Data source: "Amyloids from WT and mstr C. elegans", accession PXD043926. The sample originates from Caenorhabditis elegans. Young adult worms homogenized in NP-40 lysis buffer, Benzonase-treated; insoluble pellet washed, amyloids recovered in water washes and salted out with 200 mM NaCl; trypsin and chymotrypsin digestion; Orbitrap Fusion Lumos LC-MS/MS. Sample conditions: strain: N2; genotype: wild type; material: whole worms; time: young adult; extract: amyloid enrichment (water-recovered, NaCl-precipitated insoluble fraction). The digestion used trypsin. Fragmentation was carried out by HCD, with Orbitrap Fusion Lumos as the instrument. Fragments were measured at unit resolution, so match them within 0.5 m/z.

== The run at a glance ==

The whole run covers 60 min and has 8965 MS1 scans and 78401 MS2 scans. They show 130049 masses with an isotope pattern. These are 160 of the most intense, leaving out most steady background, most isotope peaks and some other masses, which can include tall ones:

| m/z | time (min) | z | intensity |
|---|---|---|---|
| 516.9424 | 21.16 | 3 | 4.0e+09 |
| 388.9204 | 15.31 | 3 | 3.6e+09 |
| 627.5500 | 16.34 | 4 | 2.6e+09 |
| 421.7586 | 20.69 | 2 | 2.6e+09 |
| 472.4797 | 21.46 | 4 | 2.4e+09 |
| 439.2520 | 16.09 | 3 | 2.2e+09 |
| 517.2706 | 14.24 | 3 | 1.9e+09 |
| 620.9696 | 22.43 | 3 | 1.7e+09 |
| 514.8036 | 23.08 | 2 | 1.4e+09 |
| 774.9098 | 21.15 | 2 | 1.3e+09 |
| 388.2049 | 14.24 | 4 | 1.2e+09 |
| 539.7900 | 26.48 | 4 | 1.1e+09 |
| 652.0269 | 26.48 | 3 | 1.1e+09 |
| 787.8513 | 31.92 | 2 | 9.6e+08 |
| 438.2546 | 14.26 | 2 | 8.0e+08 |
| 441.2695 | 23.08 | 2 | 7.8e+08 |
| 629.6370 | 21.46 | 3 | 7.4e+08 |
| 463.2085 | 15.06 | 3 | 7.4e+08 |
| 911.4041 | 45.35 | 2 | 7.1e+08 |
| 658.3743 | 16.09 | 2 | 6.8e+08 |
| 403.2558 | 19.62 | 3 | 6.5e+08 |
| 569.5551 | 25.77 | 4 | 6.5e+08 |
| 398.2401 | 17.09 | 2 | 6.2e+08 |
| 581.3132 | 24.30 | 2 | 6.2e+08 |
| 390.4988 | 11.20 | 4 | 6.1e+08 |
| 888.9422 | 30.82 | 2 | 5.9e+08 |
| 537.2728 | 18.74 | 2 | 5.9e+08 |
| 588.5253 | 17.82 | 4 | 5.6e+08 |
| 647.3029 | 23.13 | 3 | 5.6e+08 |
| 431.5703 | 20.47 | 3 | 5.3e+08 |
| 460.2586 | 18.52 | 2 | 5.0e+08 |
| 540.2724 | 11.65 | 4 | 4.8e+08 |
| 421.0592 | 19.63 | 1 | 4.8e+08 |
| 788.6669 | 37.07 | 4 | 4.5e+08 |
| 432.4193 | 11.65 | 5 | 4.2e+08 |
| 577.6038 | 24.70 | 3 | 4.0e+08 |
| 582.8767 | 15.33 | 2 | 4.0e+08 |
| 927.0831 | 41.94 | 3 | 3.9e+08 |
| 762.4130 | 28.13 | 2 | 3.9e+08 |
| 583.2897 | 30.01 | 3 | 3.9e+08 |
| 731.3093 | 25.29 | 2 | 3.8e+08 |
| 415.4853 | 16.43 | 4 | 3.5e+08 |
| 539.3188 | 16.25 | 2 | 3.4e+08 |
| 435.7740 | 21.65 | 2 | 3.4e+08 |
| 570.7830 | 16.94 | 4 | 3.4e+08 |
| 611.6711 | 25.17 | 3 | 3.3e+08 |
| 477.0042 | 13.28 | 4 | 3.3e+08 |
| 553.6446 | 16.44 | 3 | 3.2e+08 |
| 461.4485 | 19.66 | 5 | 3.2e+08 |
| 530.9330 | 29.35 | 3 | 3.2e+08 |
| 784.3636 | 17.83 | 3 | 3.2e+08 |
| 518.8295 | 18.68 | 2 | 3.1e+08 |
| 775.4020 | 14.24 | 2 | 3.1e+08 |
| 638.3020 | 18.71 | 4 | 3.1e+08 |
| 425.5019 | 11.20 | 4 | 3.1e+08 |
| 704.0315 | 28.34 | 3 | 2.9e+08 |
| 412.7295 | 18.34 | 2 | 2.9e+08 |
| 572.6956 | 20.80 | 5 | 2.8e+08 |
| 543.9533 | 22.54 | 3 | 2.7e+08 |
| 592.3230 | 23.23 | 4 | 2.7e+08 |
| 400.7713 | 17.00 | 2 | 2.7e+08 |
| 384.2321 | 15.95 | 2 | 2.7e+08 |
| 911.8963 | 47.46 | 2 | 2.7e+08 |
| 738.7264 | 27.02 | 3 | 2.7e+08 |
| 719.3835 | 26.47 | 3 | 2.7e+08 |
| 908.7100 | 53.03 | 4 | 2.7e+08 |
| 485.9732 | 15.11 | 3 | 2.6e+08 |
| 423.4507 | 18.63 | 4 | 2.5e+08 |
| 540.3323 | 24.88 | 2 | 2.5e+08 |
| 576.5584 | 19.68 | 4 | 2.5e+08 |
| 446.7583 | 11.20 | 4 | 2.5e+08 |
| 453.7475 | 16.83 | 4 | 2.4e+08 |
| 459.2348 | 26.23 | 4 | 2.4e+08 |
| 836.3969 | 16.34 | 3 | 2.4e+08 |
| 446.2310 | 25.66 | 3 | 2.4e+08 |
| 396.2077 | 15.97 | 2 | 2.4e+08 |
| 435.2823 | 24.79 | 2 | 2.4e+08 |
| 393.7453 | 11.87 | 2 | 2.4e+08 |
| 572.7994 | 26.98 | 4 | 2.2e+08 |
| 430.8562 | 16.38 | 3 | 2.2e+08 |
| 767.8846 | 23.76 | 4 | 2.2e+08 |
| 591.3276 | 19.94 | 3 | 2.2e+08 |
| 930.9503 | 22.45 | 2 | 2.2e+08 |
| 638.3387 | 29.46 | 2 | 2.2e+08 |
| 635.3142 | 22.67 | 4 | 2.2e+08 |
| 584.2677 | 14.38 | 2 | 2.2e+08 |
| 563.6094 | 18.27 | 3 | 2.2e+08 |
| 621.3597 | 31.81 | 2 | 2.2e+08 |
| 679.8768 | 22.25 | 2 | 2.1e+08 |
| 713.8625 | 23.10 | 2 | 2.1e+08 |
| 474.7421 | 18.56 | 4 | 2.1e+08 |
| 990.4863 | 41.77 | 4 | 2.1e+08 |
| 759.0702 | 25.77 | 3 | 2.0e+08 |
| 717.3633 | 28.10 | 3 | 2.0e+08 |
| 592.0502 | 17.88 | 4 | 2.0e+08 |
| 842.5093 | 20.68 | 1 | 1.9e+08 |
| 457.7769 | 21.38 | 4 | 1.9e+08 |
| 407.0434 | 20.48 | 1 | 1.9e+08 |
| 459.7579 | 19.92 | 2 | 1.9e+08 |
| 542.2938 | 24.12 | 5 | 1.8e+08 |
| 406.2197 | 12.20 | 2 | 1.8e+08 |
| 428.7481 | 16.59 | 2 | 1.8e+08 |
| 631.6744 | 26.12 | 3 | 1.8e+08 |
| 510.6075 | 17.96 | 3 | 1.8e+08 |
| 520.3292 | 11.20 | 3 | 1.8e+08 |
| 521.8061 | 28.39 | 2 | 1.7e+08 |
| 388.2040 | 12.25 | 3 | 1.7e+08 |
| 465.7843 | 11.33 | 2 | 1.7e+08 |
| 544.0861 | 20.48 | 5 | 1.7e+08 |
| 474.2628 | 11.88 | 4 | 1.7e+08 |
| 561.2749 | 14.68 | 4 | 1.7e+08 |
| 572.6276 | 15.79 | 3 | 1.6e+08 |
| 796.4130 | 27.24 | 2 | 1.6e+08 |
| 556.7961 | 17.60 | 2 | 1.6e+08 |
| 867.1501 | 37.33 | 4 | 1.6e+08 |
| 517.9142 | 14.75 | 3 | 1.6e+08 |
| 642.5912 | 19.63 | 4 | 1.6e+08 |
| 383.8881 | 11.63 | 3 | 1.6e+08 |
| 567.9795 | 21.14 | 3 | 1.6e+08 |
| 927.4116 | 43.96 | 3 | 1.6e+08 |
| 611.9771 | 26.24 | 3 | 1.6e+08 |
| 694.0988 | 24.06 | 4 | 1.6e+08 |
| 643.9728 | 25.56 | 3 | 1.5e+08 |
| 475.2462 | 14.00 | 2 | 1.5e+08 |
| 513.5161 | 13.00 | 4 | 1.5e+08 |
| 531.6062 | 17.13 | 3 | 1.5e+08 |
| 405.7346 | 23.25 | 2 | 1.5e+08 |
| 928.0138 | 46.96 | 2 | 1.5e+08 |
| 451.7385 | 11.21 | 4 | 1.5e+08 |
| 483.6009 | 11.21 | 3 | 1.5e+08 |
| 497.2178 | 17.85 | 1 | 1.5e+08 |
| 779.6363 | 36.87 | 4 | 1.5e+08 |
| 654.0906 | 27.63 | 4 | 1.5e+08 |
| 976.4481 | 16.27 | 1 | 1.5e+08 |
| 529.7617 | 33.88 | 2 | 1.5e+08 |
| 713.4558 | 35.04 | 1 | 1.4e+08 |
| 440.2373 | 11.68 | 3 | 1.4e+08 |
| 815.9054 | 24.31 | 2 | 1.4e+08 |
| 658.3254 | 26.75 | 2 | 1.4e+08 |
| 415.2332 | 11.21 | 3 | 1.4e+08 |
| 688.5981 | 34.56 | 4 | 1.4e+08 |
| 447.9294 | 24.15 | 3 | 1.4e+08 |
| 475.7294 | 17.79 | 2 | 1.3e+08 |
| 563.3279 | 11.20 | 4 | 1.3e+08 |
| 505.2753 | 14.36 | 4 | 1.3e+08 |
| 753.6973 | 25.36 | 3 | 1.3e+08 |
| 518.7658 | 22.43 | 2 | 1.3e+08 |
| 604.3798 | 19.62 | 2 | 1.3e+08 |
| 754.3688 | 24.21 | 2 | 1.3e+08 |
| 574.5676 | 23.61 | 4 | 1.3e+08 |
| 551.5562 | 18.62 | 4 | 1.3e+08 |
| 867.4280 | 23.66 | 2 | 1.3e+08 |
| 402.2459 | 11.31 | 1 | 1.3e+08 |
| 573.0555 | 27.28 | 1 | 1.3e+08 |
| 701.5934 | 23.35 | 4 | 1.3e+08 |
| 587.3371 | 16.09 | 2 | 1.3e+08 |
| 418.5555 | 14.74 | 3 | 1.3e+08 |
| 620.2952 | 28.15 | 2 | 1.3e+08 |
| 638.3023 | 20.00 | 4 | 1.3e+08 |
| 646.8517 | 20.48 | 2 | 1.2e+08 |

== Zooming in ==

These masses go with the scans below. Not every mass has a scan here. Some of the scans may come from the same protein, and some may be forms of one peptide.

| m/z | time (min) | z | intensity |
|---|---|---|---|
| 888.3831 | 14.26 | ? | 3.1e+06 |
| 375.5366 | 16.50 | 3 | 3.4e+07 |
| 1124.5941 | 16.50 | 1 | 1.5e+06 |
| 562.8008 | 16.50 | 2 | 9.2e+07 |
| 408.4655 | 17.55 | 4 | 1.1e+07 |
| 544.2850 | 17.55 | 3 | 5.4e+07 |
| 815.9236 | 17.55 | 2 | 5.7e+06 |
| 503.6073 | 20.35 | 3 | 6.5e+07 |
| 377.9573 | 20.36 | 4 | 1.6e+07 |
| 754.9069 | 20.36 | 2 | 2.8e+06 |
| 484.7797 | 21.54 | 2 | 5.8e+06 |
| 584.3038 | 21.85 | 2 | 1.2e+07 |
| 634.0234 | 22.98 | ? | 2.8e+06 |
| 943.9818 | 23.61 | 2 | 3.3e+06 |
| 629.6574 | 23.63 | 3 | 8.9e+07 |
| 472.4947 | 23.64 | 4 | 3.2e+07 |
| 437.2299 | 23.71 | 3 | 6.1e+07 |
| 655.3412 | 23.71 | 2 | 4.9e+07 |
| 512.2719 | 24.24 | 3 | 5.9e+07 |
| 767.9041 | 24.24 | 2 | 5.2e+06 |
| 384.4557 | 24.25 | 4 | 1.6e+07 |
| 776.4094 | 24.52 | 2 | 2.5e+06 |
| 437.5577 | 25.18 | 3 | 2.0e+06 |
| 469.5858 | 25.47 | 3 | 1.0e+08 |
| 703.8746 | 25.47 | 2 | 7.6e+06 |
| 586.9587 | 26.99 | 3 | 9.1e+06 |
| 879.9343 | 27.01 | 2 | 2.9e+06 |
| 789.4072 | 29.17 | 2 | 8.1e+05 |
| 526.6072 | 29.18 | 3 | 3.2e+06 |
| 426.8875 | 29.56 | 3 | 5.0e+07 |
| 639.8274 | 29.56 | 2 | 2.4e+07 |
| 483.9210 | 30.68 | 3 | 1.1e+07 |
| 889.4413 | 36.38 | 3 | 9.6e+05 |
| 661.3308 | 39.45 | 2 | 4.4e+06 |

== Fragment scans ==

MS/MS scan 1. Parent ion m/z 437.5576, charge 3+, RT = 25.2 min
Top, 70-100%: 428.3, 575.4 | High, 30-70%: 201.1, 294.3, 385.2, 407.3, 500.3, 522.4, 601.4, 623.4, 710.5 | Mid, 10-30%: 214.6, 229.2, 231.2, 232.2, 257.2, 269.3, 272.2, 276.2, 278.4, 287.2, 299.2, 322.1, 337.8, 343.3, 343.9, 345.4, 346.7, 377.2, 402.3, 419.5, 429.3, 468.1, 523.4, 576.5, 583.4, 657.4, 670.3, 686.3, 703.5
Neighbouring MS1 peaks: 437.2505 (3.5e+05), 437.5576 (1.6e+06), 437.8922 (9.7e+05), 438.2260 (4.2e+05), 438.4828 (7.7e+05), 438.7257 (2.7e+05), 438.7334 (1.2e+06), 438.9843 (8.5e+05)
Identified fragments:
mz,ion
201.1,a2
229.2,b2
276.2,y2-H2O
294.3,y2
385.2,b3
407.3,y3
500.3,b4
522.4,y4
523.4,y4 isotope
601.4,b5
623.4,y5
710.5,y6
Proposed peptide: DLRN(deam)TSTDLFK, probable, 90% or DLR(cit)NTSTDLFK, outside chance, 10%

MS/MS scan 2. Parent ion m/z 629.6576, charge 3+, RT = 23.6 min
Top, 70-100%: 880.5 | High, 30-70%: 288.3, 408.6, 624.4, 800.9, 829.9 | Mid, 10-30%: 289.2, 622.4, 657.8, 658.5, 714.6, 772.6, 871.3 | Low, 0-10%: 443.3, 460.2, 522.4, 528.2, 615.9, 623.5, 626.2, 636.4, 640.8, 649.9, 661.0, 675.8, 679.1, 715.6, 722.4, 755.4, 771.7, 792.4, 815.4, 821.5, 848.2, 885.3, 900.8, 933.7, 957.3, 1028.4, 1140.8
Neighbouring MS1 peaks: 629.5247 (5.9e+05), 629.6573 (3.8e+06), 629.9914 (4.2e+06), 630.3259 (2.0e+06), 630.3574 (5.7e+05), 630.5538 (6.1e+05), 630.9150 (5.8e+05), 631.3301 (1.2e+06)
Identified fragments:
mz,ion
288.3,y2
408.6,y7++
443.3,b4-NH3
460.2,b4
522.4,y9++
622.4,y11++
657.8,y12++
714.6,y13++
771.7,y14++
800.9,b15++
815.4,y7
829.9,y15++
871.3,y16-H2O++ or y16-NH3++
957.3,b9
Proposed peptide: KTDDLAAELDGAQRDLR, secure, 99%

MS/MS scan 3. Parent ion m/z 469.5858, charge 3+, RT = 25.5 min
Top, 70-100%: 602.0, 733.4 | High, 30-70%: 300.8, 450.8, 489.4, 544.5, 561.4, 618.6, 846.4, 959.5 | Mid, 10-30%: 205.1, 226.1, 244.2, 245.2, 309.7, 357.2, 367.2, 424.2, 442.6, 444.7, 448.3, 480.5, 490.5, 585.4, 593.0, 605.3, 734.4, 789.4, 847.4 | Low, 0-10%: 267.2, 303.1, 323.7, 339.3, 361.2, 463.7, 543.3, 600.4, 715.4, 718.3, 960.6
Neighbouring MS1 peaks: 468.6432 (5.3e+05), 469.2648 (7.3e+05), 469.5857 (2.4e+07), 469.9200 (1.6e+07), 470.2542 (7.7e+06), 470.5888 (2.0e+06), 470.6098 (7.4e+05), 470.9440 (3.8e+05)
Identified fragments:
mz,ion
205.1,b2
303.1,y2 or b3-NH3
309.7,y4++
367.2,y5++
424.2,y6++
448.3,b4
450.8,y10+++ or b8-H2O++
463.7,precursor-H2O+++
480.5,y7++
489.4,y3
490.5,y3 isotope
543.3,b5-H2O
544.5,y8++
561.4,b5
593.0,y9-H2O++
600.4,y4-H2O
602.0,y9++
715.4,y5-H2O
733.4,y5
734.4,y5 isotope
789.4,b7
846.4,y6
847.4,y6 isotope
959.5,y7
960.6,y7 isotope
Proposed peptide: GFDKIIDEWRK, secure, 99%

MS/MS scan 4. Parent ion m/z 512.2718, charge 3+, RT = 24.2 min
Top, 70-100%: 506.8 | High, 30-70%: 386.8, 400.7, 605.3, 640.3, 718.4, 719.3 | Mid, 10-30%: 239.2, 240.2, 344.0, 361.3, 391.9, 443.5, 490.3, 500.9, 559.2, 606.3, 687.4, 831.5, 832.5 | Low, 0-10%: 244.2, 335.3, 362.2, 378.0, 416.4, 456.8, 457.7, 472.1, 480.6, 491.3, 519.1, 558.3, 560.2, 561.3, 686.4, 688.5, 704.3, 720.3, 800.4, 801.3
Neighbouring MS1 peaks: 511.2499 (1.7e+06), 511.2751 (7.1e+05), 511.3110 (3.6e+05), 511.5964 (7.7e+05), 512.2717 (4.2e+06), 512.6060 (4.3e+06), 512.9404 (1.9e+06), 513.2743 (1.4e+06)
Identified fragments:
mz,ion
239.2,b2-H2O
240.2,b2-NH3
344.0,b6-H2O++
361.3,y2
362.2,y2 isotope
416.4,y6++
456.8,b8-H2O++
480.6,y7++
490.3,y3
491.3,y3 isotope
558.3,b5-H2O
559.2,b5-NH3
605.3,y4
606.3,y4 isotope
686.4,b6-H2O
687.4,b6-NH3
688.5,b6-NH3 isotope
704.3,b6 or y11++
718.4,y5
719.3,y5 isotope
800.4,b7-NH3
831.5,y6
832.5,y6 isotope
Proposed peptide: QKGFDKIIDEWR, secure, 99%

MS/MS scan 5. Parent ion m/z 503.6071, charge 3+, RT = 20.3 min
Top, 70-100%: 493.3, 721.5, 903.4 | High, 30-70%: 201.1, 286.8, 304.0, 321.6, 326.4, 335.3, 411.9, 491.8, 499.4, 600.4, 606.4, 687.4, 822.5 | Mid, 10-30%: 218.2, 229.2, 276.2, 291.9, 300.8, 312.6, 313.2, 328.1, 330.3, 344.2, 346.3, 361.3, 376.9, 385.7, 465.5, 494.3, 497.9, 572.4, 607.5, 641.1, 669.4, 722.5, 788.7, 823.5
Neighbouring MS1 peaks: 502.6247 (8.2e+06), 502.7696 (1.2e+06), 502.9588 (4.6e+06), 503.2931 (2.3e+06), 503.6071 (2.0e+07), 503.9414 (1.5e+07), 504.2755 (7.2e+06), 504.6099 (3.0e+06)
Identified fragments:
mz,ion
201.1,a2
218.2,y2
229.2,b2
300.8,b5++
304.0,y8+++ or y5++
335.3,b6-H2O++
344.2,b6++
346.3,y3
361.3,y6++
385.7,b7-H2O++
411.9,y7++
465.5,y12+++
493.3,y4
494.3,y4 isotope
497.9,precursor-H2O+++
499.4,b4
600.4,b5
606.4,y5
607.5,y5 isotope
641.1,y11++
669.4,b6-H2O
687.4,b6
721.5,y6
722.5,y6 isotope
822.5,y7
823.5,y7 isotope
903.4,b8
Proposed peptide: DLRNTSTDLFKAK, secure, 99%

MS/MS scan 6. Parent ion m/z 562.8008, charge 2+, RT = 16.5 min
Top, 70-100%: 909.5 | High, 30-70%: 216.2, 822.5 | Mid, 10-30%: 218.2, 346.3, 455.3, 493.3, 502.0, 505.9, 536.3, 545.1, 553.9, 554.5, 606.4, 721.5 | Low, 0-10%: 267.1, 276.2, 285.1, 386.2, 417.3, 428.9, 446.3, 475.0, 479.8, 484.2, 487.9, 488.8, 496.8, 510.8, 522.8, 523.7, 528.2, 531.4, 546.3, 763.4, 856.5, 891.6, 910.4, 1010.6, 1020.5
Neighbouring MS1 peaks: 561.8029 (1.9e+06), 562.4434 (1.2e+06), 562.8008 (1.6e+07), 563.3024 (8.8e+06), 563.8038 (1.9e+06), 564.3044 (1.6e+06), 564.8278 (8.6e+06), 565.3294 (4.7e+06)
Against scan 5, this peptide measures about 384.21 Da lighter. Recurring here: scan 5's y2, y3, y4, y5, y6 and y7. Moved by the same mass: that scan's b5 to 216.2 (b2 here).
Identified fragments:
mz,ion
216.2,b2
218.2,y2
285.1,b3-H2O
346.3,y3
386.2,b4-H2O
455.3,y8++
493.3,y4
496.8,y9-H2O++
505.9,y9++
553.9,precursor-H2O++
606.4,y5
721.5,y6
822.5,y7
891.6,y8-H2O
909.5,y8
910.4,y8 isotope
1010.6,y9
Proposed peptide: NTSTDLFKAK, secure, 99%

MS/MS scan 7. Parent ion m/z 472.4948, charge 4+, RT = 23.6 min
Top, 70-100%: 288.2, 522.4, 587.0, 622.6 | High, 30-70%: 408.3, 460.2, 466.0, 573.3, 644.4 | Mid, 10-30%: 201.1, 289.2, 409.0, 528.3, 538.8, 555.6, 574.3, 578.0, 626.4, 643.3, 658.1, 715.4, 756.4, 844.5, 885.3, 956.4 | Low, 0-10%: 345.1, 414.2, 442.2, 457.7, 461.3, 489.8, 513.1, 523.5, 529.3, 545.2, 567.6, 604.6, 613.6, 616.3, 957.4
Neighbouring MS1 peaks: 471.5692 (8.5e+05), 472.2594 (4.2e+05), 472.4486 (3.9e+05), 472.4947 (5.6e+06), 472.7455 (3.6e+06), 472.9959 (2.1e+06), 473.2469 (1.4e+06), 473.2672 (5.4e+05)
Same neutral mass as scan 2, at another charge and at about the same time. Shared peaks include that scan's b4, y2, y7++, y9++, y11++ and y12++.
Identified fragments:
mz,ion
288.2,y2
345.1,b3
408.3,y7++
442.2,b4-H2O
460.2,b4
461.3,b4 isotope
466.0,y8++
522.4,y9++
573.3,b5
574.3,b5 isotope
578.0,y10-H2O++
587.0,y10++
613.6,y11-H2O++
616.3,a6
622.6,y11++
626.4,b6-H2O
644.4,b6
658.1,y12++
715.4,b7
844.5,b8
Proposed peptide: KTDDLAAELDGAQRDLR, secure, 99%

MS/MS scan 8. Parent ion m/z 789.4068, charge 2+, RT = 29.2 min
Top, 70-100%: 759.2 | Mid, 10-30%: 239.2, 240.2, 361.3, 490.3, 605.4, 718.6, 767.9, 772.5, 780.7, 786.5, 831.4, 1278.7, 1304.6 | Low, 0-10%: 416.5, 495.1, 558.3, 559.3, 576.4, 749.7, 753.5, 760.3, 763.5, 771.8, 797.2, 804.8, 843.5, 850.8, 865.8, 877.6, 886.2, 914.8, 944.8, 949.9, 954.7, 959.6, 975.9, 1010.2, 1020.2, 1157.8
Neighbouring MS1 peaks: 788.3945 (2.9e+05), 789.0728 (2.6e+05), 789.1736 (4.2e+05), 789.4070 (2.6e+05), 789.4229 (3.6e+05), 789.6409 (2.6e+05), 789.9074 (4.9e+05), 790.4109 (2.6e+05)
Compared with scan 4, this peptide measures about 43.01 Da heavier. Recurring here: scan 4's y2, y3, y4, y5, y6 and y6++.
Identified fragments:
mz,ion
239.2,b2-H2O
240.2,b2-NH3
361.3,y2
416.5,y6++
490.3,y3
558.3,b5-H2O
576.4,b5
605.4,y4
718.6,y5
780.7,precursor-H2O++
831.4,y6
843.5,b7-NH3
1304.6,y10-NH3
Proposed peptide: QKGFDK(carb)IIDEWR, probable, 85%

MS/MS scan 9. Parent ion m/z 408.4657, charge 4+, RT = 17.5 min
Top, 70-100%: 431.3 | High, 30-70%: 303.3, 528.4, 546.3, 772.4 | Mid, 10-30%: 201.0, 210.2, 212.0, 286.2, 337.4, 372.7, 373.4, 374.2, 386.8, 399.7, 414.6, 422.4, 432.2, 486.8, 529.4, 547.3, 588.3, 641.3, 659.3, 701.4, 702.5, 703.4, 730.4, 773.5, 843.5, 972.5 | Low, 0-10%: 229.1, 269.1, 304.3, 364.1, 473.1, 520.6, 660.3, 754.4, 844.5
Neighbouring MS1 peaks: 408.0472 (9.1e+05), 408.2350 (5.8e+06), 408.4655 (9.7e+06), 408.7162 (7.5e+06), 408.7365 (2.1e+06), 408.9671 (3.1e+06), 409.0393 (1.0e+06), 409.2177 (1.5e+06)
Identified fragments:
mz,ion
286.2,y2-NH3
303.3,y2
374.2,y3
386.8,b7++
422.4,b8++
431.3,y4
432.2,y4 isotope
473.1,b4
486.8,b9++
546.3,y5
547.3,y5 isotope
588.3,b5
641.3,y6-H2O
659.3,y6
660.3,y6 isotope
701.4,b6
754.4,b7-H2O
772.4,b7
773.5,b7 isotope
843.5,b8
844.5,b8 isotope
972.5,b9
Proposed peptide: KKTDDLAAELDGAQR, secure, 99%

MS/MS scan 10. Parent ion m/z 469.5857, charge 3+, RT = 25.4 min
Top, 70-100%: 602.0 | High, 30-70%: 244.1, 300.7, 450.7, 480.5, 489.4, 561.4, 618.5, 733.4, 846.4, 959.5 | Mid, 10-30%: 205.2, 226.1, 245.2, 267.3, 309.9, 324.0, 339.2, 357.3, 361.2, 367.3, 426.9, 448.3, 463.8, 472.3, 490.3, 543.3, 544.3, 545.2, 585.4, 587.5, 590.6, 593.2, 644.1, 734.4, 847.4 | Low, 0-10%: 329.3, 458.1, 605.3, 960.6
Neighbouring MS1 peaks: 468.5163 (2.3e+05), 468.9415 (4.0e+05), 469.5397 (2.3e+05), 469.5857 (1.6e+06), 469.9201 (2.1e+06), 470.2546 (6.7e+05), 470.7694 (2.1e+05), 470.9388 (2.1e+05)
The same precursor as scan 3 and at about the same time. Recurring here: that scan's y3, y4++, y5, y5++, y6, y7, y7++ and y9++.
Identified fragments:
mz,ion
205.2,b2
309.9,y4++
367.3,y5++
448.3,b4
450.7,y10+++ or b8-H2O++
463.8,precursor-H2O+++
472.3,y3-NH3
480.5,y7++
489.4,y3
490.3,y3 isotope
561.4,b5
602.0,y9++
618.5,y4
733.4,y5
734.4,y5 isotope
846.4,y6
847.4,y6 isotope
959.5,y7
960.6,y7 isotope
Proposed peptide: GFDKIIDEWRK, secure, 99%

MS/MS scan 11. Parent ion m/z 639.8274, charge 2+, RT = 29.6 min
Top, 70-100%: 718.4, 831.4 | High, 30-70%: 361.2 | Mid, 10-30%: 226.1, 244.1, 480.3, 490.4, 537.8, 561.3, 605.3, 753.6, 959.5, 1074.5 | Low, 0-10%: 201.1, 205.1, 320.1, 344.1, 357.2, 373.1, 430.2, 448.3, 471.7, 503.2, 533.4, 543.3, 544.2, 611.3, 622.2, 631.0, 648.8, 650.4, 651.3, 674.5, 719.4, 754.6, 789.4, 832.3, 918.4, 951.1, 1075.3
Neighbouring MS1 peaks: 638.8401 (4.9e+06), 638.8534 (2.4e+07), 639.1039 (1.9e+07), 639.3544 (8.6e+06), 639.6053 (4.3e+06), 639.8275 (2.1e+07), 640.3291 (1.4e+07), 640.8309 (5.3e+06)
Relative to scan 10, the neutral mass is about 128.10 Da lighter. Shared peaks include that scan's b2, b4 and b5. Shifted by that mass: scan 10's y3 to 361.2 (y2 here), y4 to 490.4 (y3 here), y5 to 605.3 (y4 here), y6 to 718.4 (y5 here), y7 to 831.4 (y6 here).
Identified fragments:
mz,ion
205.1,b2
320.1,b3
344.1,y2-NH3
361.2,y2
430.2,b4-H2O
448.3,b4
480.3,y7++
490.4,y3
533.4,a5
537.8,y8++
543.3,b5-H2O
561.3,b5
605.3,y4
611.3,y9++
631.0,precursor-H2O++
674.5,b6
718.4,y5
719.4,y5 isotope
789.4,b7
831.4,y6
832.3,y6 isotope
918.4,b8
959.5,y7
1074.5,y8
1075.3,y8 isotope
Proposed peptide: GFDKIIDEWR, secure, 99%

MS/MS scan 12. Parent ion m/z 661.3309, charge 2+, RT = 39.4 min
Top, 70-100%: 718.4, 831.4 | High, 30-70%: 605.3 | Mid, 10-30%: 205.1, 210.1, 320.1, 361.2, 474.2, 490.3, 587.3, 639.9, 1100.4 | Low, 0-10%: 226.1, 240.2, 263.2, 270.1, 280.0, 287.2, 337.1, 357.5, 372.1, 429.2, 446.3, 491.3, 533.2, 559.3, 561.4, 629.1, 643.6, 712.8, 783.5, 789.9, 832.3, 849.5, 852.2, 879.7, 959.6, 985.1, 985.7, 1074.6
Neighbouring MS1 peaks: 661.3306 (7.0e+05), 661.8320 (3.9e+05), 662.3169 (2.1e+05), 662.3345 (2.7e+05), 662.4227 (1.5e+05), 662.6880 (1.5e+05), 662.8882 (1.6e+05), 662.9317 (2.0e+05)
Compared with scan 11, this peptide measures about 43.01 Da heavier. Shared peaks include that scan's b2, b3, y2, y3, y4, y5 and y6. Moved by the same mass, divided by the ion's charge: that scan's y8++ to 559.3.
Identified fragments:
mz,ion
205.1,b2
320.1,b3
361.2,y2
474.2,b4-NH3
490.3,y3
559.3,y8++
587.3,b5-NH3
605.3,y4
718.4,y5
831.4,y6
832.3,y6 isotope
Proposed peptide: GFDK(carb)IIDEWR, probable, 90%

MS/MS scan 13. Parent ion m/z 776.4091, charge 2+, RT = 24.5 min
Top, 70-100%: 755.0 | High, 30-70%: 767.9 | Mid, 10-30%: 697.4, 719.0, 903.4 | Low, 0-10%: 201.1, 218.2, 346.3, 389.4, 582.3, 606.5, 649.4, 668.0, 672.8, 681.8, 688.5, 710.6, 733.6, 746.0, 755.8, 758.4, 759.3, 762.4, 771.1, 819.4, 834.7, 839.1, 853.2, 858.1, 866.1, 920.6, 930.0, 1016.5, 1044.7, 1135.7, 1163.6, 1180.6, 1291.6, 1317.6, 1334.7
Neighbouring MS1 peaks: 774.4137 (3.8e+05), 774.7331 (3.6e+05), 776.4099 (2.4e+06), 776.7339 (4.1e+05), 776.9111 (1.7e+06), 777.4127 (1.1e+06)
Identified fragments:
mz,ion
218.2,y2
389.4,y3
582.3,b5-H2O
649.4,y5
668.0,b11++
719.0,y12++
767.9,precursor-H2O++
903.4,b8
1016.5,b9
1163.6,b10
1317.6,b11-NH3
1334.7,b11
Proposed peptide: DLRNTSTDLFK(carb)AK, uncertain, 40%

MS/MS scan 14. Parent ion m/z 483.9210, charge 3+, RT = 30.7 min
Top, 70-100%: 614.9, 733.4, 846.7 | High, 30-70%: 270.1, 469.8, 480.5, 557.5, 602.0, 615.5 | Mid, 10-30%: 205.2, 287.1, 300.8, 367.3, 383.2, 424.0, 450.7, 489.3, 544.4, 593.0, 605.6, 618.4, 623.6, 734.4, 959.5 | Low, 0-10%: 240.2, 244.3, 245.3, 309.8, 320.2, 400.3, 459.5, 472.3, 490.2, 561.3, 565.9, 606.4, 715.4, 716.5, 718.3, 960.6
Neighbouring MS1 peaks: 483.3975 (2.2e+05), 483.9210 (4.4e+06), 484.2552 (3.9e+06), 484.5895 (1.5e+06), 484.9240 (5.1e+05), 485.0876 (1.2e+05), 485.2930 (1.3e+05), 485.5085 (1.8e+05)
Compared with scan 3, the neutral mass is about 43.01 Da heavier. Shared peaks include that scan's y3, y4++, y5, y5++, y6, y6++, y7 and y7++. Moved by the same mass, divided by the ion's charge: scan 3's y9++ to 623.6.
Identified fragments:
mz,ion
205.2,b2
245.3,y3++ or y5+++
309.8,y4++
320.2,b3
367.3,y5++
424.0,y6++
472.3,y3-NH3 or b8-H2O++
480.5,y7++
489.3,y3
490.2,y3 isotope
618.4,y4
623.6,y9++
715.4,y5-H2O
733.4,y5
734.4,y5 isotope
846.7,y6
959.5,y7
960.6,y7 isotope
Proposed peptide: GFDK(carb)IIDEWRK, probable, 85%

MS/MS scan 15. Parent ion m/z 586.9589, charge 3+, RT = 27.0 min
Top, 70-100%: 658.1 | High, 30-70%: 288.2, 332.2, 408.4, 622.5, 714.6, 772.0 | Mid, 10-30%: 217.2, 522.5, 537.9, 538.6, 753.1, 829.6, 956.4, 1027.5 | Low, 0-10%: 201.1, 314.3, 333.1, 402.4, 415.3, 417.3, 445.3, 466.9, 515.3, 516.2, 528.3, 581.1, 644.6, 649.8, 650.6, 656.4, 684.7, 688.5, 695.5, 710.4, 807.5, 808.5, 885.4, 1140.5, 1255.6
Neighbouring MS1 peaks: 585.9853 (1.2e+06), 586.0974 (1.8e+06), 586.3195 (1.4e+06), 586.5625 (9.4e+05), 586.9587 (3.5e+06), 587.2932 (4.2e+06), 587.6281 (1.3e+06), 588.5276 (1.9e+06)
Against scan 7, the neutral mass is about 128.10 Da lighter. Shared peaks include scan 7's y2, y7++, y9++, y11++ and y12++. Moved by the same mass: that scan's b3 to 217.2 (b2 here), b4 to 332.2 (b3 here), b5 to 445.3 (b4 here), b6 to 516.2 (b5 here).
Identified fragments:
mz,ion
217.2,b2
288.2,y2
314.3,b3-H2O
332.2,b3
408.4,y7++
417.3,a4
445.3,b4
515.3,y14+++
516.2,b5
522.5,y9++
581.1,precursor-H2O+++
622.5,y11++
658.1,y12++
688.5,a7
714.6,y13++
772.0,y14++
829.6,y15++ or b8
Proposed peptide: TDDLAAELDGAQRDLR, secure, 99%

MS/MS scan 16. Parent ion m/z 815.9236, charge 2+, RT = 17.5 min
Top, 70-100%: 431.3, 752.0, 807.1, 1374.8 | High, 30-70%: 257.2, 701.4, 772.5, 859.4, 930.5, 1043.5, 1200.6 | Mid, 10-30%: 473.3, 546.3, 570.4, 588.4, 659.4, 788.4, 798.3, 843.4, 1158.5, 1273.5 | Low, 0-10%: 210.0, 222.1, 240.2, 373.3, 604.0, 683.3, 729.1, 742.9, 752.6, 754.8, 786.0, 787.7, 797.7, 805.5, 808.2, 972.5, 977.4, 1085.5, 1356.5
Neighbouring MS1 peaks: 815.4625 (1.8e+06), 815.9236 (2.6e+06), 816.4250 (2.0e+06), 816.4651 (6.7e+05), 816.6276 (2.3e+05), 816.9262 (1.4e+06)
The same neutral mass as scan 9, in a different charge state and at about the same time. Recurring here: that scan's b5, b6, b7, b8, b9, y4, y5 and y6.
Identified fragments:
mz,ion
240.2,b2-NH3
257.2,b2
431.3,y4
473.3,b4
546.3,y5
570.4,b5-H2O
588.4,b5
659.4,y6
683.3,b6-H2O
701.4,b6
729.1,b14++
742.9,y14-H2O++
752.0,y14++
772.5,b7
788.4,y7
807.1,precursor-H2O++
843.4,b8
859.4,y8
930.5,y9
972.5,b9
1043.5,y10
1085.5,b10
1158.5,y11
1200.6,b11
1273.5,y12
1356.5,y13-H2O
1374.8,y13
Proposed peptide: KKTDDLAAELDGAQR, secure, 99%

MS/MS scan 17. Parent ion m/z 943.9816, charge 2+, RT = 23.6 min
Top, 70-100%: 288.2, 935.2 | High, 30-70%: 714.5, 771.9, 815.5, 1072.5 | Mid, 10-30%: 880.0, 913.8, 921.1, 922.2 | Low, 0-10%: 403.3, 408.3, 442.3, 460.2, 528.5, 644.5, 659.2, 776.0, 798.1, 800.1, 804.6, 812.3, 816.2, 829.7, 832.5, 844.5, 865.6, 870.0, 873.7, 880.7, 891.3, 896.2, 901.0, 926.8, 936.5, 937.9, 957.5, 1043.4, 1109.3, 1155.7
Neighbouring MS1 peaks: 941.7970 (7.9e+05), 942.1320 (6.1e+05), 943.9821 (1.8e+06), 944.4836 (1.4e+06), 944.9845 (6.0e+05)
Same neutral mass as scan 7, at another charge and at about the same time. The peaks in common include scan 7's b4, b8 and y2.
Identified fragments:
mz,ion
288.2,y2
403.3,y3
442.3,b4-H2O
460.2,b4
714.5,y13++
771.9,y14++
815.5,y7
829.7,y15++
844.5,b8
880.0,y16++
935.2,precursor-H2O++
957.5,b9
1072.5,b10
1155.7,y10-NH3
Proposed peptide: KTDDLAAELDGAQRDLR, secure, 99%

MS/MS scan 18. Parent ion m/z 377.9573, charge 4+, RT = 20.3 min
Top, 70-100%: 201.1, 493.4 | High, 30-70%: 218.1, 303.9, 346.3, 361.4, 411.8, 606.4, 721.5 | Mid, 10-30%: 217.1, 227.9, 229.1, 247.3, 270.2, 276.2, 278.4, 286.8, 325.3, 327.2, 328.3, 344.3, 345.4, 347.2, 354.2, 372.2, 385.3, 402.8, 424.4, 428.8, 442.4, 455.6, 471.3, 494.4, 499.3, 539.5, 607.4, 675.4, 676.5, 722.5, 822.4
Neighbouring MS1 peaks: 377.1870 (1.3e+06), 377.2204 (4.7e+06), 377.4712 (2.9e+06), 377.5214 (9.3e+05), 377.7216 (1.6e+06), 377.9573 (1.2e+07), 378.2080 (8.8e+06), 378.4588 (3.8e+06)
Same neutral mass as scan 5, at another charge and at about the same time. Recurring here: scan 5's y2, y3, y4, y5, y6, y6++, y7 and y7++.
Identified fragments:
mz,ion
201.1,a2
218.1,y2
229.1,b2
247.3,y4++
303.9,y8+++ or y5++
344.3,b6++
346.3,y3
361.4,y6++
385.3,b3
402.8,y7-H2O++
411.8,y7++
471.3,a4
493.4,y4
494.4,y4 isotope
499.3,b4
606.4,y5
607.4,y5 isotope
721.5,y6
722.5,y6 isotope
822.4,y7
Proposed peptide: DLRNTSTDLFKAK, secure, 99%

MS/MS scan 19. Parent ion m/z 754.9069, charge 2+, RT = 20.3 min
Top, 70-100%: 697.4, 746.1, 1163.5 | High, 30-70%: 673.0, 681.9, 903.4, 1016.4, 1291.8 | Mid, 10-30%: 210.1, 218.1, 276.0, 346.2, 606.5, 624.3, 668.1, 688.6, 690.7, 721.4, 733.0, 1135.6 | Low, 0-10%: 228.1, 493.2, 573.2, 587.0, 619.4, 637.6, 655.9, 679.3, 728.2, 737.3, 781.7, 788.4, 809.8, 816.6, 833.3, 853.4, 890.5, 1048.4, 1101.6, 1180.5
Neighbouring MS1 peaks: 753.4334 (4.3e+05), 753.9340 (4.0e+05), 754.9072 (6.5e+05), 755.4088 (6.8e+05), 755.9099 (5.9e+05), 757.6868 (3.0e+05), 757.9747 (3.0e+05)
Same neutral mass as scan 5, at another charge and at about the same time. The peaks in common include that scan's b8, y2, y3, y4, y5 and y6.
Identified fragments:
mz,ion
218.1,y2
346.2,y3
493.2,y4
606.5,y5
673.0,b12-H2O++
681.9,b12++
688.6,y12-H2O++
697.4,y12++
721.4,y6
746.1,precursor-H2O++
788.4,b7
903.4,b8
1016.4,b9
1135.6,a10
1163.5,b10
1291.8,b11
Proposed peptide: DLRNTSTDLFKAK, secure, 99%

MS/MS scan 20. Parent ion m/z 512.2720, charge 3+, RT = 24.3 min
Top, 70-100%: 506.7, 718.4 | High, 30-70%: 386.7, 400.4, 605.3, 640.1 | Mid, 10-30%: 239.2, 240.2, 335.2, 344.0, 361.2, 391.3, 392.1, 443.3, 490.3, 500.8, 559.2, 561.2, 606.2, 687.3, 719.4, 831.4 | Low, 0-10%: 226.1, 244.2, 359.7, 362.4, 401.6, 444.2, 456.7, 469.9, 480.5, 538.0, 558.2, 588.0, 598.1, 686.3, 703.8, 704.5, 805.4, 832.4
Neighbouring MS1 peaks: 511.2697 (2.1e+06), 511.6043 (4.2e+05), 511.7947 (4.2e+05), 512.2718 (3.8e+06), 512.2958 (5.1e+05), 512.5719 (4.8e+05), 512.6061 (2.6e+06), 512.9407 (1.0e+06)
The same precursor as scan 4 and at about the same time. The peaks in common include scan 4's y2, y3, y4, y5, y6 and y7++.
Identified fragments:
mz,ion
239.2,b2-H2O
359.7,y5++
361.2,y2
362.4,y2 isotope
400.4,b7-H2O++
443.3,b4-H2O
469.9,y11+++
480.5,y7++
490.3,y3
538.0,y8++
558.2,b5-H2O
559.2,b5-NH3
588.0,b10++
605.3,y4
606.2,y4 isotope
640.1,y10++
703.8,y11++
718.4,y5
719.4,y5 isotope
831.4,y6
832.4,y6 isotope
Proposed peptide: QKGFDKIIDEWR, secure, 99%

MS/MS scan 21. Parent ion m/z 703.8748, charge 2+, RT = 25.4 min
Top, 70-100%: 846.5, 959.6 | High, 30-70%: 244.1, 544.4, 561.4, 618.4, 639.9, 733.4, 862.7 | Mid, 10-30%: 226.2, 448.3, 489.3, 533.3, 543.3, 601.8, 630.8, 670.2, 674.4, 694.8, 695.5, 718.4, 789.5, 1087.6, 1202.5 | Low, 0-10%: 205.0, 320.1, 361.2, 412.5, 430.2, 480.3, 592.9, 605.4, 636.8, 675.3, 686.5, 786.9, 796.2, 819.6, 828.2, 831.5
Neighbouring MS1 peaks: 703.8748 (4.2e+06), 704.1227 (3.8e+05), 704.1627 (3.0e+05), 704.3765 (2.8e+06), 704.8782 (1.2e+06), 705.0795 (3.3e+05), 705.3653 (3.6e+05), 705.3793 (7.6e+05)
The same neutral mass as scan 10, at another charge and at about the same time. Recurring here: that scan's b5, y3, y4, y5, y6, y7, y7++ and y9++.
Identified fragments:
mz,ion
205.0,b2
320.1,b3
430.2,b4-H2O
448.3,b4
480.3,y7++
489.3,y3
533.3,a5
543.3,b5-H2O
544.4,y8++
561.4,b5
592.9,y9-H2O++
601.8,y9++
618.4,y4
630.8,b10++
674.4,b6
694.8,precursor-H2O++
733.4,y5
789.5,b7
846.5,y6
959.6,y7
1087.6,y8 or b9-NH3
Proposed peptide: GFDKIIDEWRK, secure, 99%

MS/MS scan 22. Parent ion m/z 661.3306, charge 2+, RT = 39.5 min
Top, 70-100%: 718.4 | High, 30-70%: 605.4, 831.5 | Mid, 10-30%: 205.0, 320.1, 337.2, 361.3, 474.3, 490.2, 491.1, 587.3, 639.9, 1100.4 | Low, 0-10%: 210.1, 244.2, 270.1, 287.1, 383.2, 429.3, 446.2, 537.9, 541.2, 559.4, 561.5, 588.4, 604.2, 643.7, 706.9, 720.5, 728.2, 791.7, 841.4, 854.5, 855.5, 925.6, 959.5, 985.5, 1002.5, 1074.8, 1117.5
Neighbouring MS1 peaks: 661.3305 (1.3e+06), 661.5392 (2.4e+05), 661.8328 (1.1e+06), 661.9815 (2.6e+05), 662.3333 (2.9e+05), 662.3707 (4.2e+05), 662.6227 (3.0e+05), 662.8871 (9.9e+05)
Same precursor as scan 12 and at about the same time. Shared peaks include scan 12's b2, b3, y2, y3, y4, y5, y6 and y8++.
Identified fragments:
mz,ion
205.0,b2
320.1,b3
361.3,y2
474.3,b4-NH3
490.2,y3
559.4,y8++
587.3,b5-NH3 or y4-H2O
604.2,b5
605.4,y4
718.4,y5
831.5,y6
985.5,y7-NH3
1002.5,y7
1100.4,y8-NH3
1117.5,y8
Proposed peptide: GFDK(carb)IIDEWR, probable, 90%

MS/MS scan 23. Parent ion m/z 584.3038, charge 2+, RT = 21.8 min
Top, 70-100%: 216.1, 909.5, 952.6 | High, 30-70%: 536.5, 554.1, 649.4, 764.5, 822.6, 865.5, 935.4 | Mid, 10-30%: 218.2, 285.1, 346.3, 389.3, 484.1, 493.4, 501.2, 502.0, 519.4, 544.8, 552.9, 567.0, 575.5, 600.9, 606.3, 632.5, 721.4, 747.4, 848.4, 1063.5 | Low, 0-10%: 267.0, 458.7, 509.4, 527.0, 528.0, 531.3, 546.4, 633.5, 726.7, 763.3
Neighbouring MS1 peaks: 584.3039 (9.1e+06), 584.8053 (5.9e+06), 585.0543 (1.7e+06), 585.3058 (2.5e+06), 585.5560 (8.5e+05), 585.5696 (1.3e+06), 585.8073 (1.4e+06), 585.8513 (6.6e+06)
Compared with scan 6, this peptide measures about 43.01 Da heavier. Shared peaks include scan 6's b2 and y2. Shifted by that mass: scan 6's y3 to 389.3, y4 to 536.5, y5 to 649.4, y6 to 764.5, y7 to 865.5.
Identified fragments:
mz,ion
216.1,b2
218.2,y2
285.1,b3-H2O
389.3,y3
501.2,b5-H2O
519.4,y4-NH3 or b5
536.5,y4
575.5,precursor-H2O++
632.5,y5-NH3 or b6
649.4,y5
747.4,y6-NH3
764.5,y6
848.4,y7-NH3
865.5,y7
952.6,y8
Proposed peptide: NTSTDLFK(carb)AK, probable, 85%

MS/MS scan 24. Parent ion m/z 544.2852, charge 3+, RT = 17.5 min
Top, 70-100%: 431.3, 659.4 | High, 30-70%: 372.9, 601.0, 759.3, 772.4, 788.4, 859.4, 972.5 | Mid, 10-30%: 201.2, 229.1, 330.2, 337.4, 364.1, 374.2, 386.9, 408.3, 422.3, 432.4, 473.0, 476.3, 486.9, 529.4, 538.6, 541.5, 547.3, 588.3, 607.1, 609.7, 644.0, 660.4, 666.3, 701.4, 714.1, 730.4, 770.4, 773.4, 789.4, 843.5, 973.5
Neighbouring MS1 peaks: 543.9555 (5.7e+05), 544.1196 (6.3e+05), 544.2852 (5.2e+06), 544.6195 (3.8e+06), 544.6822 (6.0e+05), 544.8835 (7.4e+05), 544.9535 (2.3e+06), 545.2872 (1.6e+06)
The same neutral mass as scan 9, at another charge and at about the same time. The peaks in common include scan 9's b7++, b8, b8++, b9, b9++, y3, y4 and y6.
Identified fragments:
mz,ion
330.2,a3 or y6++
374.2,y3
386.9,b7++
422.3,b8++
431.3,y4
432.4,y4 isotope
486.9,b9++
538.6,precursor-H2O+++
588.3,b5
601.0,b11++
659.4,y6
660.4,y6 isotope
701.4,b6
770.4,y7-H2O
772.4,b7
773.4,b7 isotope
788.4,y7
789.4,y7 isotope
843.5,b8
859.4,y8
972.5,b9
973.5,b9 isotope
Proposed peptide: KKTDDLAAELDGAQR, secure, 99%

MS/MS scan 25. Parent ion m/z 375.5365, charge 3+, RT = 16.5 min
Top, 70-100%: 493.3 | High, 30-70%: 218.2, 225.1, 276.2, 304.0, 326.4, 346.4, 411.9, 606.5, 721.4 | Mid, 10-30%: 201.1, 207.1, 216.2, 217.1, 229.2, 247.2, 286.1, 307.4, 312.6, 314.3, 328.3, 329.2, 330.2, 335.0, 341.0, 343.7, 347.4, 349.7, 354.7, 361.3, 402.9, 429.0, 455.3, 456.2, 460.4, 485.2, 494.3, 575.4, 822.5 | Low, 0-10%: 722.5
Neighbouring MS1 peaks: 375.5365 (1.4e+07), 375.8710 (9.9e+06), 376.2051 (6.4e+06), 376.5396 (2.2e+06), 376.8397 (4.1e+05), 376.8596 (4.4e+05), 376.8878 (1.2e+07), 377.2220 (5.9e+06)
Same neutral mass as scan 6, at another charge and at about the same time. The peaks in common include that scan's b2, y2, y3, y4, y5, y6, y7 and y8++.
Identified fragments:
mz,ion
201.1,y2-NH3
216.2,b2
218.2,y2
247.2,y4++
286.1,b3-NH3
304.0,y5++
328.3,y3-H2O
329.2,y3-NH3
346.4,y3
361.3,y6++
402.9,y7-H2O++
411.9,y7++
455.3,y8++
493.3,y4
494.3,y4 isotope
606.5,y5
721.4,y6
722.5,y6 isotope
822.5,y7
Proposed peptide: NTSTDLFKAK, secure, 99%

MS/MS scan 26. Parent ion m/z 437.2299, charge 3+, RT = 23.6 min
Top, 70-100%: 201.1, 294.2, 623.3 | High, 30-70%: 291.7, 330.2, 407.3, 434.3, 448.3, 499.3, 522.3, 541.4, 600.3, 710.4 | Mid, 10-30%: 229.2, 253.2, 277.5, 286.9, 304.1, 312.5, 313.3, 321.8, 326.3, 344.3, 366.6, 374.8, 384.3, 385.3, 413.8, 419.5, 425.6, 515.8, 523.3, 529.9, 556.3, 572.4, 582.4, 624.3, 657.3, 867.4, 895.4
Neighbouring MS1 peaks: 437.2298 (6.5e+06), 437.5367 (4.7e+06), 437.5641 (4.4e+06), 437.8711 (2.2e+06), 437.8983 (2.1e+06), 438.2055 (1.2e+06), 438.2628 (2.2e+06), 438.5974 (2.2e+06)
Against scan 1, this peptide measures about 0.98 Da lighter. Recurring here: that scan's b2, b3, y2, y3, y4, y5 and y6.
Identified fragments:
mz,ion
201.1,a2
229.2,b2
291.7,b5-H2O++
294.2,y2
312.5,y5++
344.3,b6++
385.3,b3
407.3,y3
499.3,b4
522.3,y4
523.3,y4 isotope
541.4,y9++
582.4,b10++
600.3,b5
623.3,y5
624.3,y5 isotope
710.4,y6
Proposed peptide: DLRNTSTDLFK, secure, 99%

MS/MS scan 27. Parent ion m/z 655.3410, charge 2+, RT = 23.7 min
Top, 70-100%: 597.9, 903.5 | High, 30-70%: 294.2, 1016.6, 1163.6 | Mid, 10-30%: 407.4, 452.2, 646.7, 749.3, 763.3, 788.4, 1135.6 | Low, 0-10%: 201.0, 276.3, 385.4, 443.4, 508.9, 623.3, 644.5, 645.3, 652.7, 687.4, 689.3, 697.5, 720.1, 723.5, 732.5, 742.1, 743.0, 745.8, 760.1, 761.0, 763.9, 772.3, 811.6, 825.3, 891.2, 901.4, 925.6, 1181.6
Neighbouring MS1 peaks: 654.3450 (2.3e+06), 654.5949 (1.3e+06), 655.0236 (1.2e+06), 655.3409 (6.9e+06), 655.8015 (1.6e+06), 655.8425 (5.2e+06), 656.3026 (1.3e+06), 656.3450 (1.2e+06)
The same neutral mass as scan 26, at another charge and at about the same time. Recurring here: scan 26's y2, y3 and y5.
Identified fragments:
mz,ion
276.3,y2-H2O
294.2,y2
407.4,y3
452.2,b8++
508.9,b9++
597.9,y10++
623.3,y5
646.7,precursor-H2O++
687.4,b6
788.4,b7
903.5,b8
925.6,y8
1016.6,b9
1135.6,a10
1163.6,b10
Proposed peptide: DLRNTSTDLFK, secure, 99%

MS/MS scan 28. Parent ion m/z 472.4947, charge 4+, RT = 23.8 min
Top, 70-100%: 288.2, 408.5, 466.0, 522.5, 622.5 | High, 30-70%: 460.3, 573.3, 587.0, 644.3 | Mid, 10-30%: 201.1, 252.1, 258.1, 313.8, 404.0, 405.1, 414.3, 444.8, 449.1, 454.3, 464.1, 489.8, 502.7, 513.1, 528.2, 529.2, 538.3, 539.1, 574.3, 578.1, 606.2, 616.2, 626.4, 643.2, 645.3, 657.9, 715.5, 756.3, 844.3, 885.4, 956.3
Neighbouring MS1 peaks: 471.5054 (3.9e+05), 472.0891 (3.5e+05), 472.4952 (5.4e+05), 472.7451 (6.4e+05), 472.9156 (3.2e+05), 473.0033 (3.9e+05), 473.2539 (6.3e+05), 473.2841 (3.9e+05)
Same precursor as scan 7 and at about the same time. Recurring here: scan 7's b7, y2, y7++, y8++, y9++, y10++, y11++ and y12++.
Identified fragments:
mz,ion
288.2,y2
408.5,y7++
460.3,b4
466.0,y8++
522.5,y9++
573.3,b5
574.3,b5 isotope
587.0,y10++
622.5,y11++
626.4,b6-H2O
644.3,b6
645.3,b6 isotope
657.9,y12++
715.5,b7
Proposed peptide: KTDDLAAELDGAQRDLR, secure, 99%

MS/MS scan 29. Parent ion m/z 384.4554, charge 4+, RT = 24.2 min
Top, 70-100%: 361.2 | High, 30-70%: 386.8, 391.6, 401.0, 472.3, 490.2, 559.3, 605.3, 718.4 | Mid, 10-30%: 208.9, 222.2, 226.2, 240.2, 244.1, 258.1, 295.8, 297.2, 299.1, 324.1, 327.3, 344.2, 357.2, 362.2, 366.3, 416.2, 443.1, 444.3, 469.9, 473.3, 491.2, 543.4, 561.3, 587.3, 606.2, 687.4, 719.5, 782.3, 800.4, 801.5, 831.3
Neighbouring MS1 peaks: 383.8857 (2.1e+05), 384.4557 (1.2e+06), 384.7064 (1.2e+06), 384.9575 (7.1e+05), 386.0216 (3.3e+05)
Same neutral mass as scan 4, in a different charge state and at about the same time. The peaks in common include scan 4's y2, y3, y4, y5, y6 and y6++.
Identified fragments:
mz,ion
240.2,b2-NH3
297.2,b3-NH3
361.2,y2
362.2,y2 isotope
416.2,y6++
444.3,b4-NH3
469.9,y11+++
490.2,y3
491.2,y3 isotope
559.3,b5-NH3
605.3,y4
606.2,y4 isotope
718.4,y5
719.5,y5 isotope
831.3,y6
Proposed peptide: QKGFDKIIDEWR, secure, 99%

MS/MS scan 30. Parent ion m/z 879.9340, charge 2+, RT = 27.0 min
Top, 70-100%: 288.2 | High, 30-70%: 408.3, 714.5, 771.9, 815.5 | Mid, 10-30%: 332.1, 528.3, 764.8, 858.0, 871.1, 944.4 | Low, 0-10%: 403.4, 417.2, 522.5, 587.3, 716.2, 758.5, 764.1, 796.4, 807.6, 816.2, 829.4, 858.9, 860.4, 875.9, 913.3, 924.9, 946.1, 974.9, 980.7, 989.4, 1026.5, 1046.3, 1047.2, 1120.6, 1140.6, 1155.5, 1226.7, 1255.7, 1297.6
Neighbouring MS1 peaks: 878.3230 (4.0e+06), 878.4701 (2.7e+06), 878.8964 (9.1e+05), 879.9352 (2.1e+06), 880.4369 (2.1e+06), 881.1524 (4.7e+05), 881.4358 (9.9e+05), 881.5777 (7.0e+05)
Same neutral mass as scan 15, at another charge and at about the same time. Recurring here: scan 15's b3, y2, y9++, y13++ and y14++.
Identified fragments:
mz,ion
288.2,y2
332.1,b3
403.4,y3
417.2,a4
522.5,y9++
587.3,b6
714.5,y13++
716.2,b7
758.5,y6
771.9,y14++
815.5,y7
829.4,b8
871.1,precursor-H2O++
944.4,b9
1026.5,y9-NH3
1226.7,y11-NH3
1297.6,y12-NH3
Proposed peptide: TDDLAAELDGAQRDLR, secure, 99%

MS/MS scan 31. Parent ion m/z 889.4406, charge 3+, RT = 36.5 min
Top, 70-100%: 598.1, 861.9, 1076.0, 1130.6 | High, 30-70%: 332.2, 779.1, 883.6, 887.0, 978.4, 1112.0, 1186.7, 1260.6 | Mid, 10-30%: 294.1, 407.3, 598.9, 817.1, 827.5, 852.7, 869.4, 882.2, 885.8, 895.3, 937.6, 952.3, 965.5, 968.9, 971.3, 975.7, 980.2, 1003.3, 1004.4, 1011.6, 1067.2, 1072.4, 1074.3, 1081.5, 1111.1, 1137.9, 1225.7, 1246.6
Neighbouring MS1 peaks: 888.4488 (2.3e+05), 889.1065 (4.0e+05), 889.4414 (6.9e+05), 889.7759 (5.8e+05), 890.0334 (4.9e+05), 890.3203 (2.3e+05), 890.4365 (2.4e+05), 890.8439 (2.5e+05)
Identified fragments:
mz,ion
294.1,y2
332.2,b3
407.3,y3
598.1,y10++
779.1,y21+++
861.9,y15++ or b16-H2O++
975.7,y17++
978.4,b18++
1072.4,b11 or b20++
1076.0,y19++
1081.5,y9
1111.1,y20++
1186.7,b22++
1260.6,b23++
Proposed peptide: TDDLAAELDGAQRDLRNTSTDLFK picked at isotope +1, favoured, 75% or TDDLAAELDGAQRDLRN(deam)TSTDLFK, outside chance, 15% or TDDLAAELDGAQ(deam)RDLRNTSTDLFK, outside chance, 5%

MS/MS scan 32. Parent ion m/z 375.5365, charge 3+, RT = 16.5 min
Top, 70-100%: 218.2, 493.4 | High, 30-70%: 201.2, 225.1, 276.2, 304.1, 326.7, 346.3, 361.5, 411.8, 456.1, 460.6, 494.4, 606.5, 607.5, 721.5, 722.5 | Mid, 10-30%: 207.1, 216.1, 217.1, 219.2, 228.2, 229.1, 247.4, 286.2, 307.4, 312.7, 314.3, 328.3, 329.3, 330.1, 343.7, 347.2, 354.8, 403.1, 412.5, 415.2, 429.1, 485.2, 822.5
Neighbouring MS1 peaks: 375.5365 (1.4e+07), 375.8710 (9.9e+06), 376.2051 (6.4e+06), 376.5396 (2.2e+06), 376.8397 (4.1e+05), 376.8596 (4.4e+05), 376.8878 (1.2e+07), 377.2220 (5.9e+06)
Same precursor as scan 25 and at about the same time. Shared peaks include scan 25's y3, y4, y4++, y5, y6, y6++, y7 and y7++.
Identified fragments:
mz,ion
216.1,b2
218.2,y2
247.4,y4++
286.2,b3-NH3
304.1,y5++ or y8+++
328.3,y3-H2O
346.3,y3
361.5,y6++
411.8,y7++
493.4,y4
494.4,y4 isotope
606.5,y5
721.5,y6
822.5,y7
Proposed peptide: NTSTDLFKAK, secure, 99%

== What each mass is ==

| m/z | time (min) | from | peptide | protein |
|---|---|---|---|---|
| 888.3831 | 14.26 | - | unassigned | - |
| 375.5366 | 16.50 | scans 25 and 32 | NTSTDLFKAK | unc-54 |
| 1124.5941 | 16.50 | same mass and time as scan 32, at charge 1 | NTSTDLFKAK | unc-54 |
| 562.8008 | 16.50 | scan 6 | NTSTDLFKAK | unc-54 |
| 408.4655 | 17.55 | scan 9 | KKTDDLAAELDGAQR | unc-54 |
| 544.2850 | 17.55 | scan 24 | KKTDDLAAELDGAQR | unc-54 |
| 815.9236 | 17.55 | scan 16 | KKTDDLAAELDGAQR | unc-54 |
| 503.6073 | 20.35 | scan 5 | DLRNTSTDLFKAK | unc-54 |
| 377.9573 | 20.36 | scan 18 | DLRNTSTDLFKAK | unc-54 |
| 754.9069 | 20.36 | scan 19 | DLRNTSTDLFKAK | unc-54 |
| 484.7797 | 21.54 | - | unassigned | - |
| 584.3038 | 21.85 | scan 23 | NTSTDLFK(carb)AK | unc-54 |
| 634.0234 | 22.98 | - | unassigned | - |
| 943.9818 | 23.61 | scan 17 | KTDDLAAELDGAQRDLR | unc-54 |
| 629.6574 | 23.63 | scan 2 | KTDDLAAELDGAQRDLR | unc-54 |
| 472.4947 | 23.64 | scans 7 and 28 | KTDDLAAELDGAQRDLR | unc-54 |
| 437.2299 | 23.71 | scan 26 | DLRNTSTDLFK | unc-54 |
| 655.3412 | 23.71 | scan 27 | DLRNTSTDLFK | unc-54 |
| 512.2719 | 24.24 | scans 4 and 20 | QKGFDKIIDEWR | unc-54 |
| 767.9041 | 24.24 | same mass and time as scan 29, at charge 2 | QKGFDKIIDEWR | unc-54 |
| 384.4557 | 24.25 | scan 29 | QKGFDKIIDEWR | unc-54 |
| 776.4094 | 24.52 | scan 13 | DLRNTSTDLFK(carb)AK (only a guess) | unc-54, if the peptide is right |
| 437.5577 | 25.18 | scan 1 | DLRN(deam)TSTDLFK (site uncertain) | unc-54 |
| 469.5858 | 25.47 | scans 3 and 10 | GFDKIIDEWRK | unc-54 |
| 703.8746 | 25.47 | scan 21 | GFDKIIDEWRK | unc-54 |
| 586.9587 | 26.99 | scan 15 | TDDLAAELDGAQRDLR | unc-54 |
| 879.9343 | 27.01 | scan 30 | TDDLAAELDGAQRDLR | unc-54 |
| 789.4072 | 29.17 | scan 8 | QKGFDK(carb)IIDEWR | unc-54 |
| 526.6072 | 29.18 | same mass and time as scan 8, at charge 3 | QKGFDK(carb)IIDEWR | unc-54 |
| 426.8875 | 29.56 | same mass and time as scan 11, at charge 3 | GFDKIIDEWR | unc-54 |
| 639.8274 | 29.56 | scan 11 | GFDKIIDEWR | unc-54 |
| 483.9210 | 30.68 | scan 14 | GFDK(carb)IIDEWRK | unc-54 |
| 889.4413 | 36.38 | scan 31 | TDDLAAELDGAQRDLRNTSTDLFK picked at isotope +1 (uncertain) | unc-54 |
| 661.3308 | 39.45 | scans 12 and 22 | GFDK(carb)IIDEWR | unc-54 |

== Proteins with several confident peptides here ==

- Scans 1, 2, 3, 4, 5, 6, 7, 8, 9, 10, 11, 12, 14, 15, 16, 17, 18, 19, 20, 21, 22, 23, 24, 25, 26, 27, 28, 29, 30, 31 and 32: 10 peptides of Myosin-4 (unc-54, P02566). These scans cover residues 1455-1494 of its 1963 residues. Scan 13 may belong here too.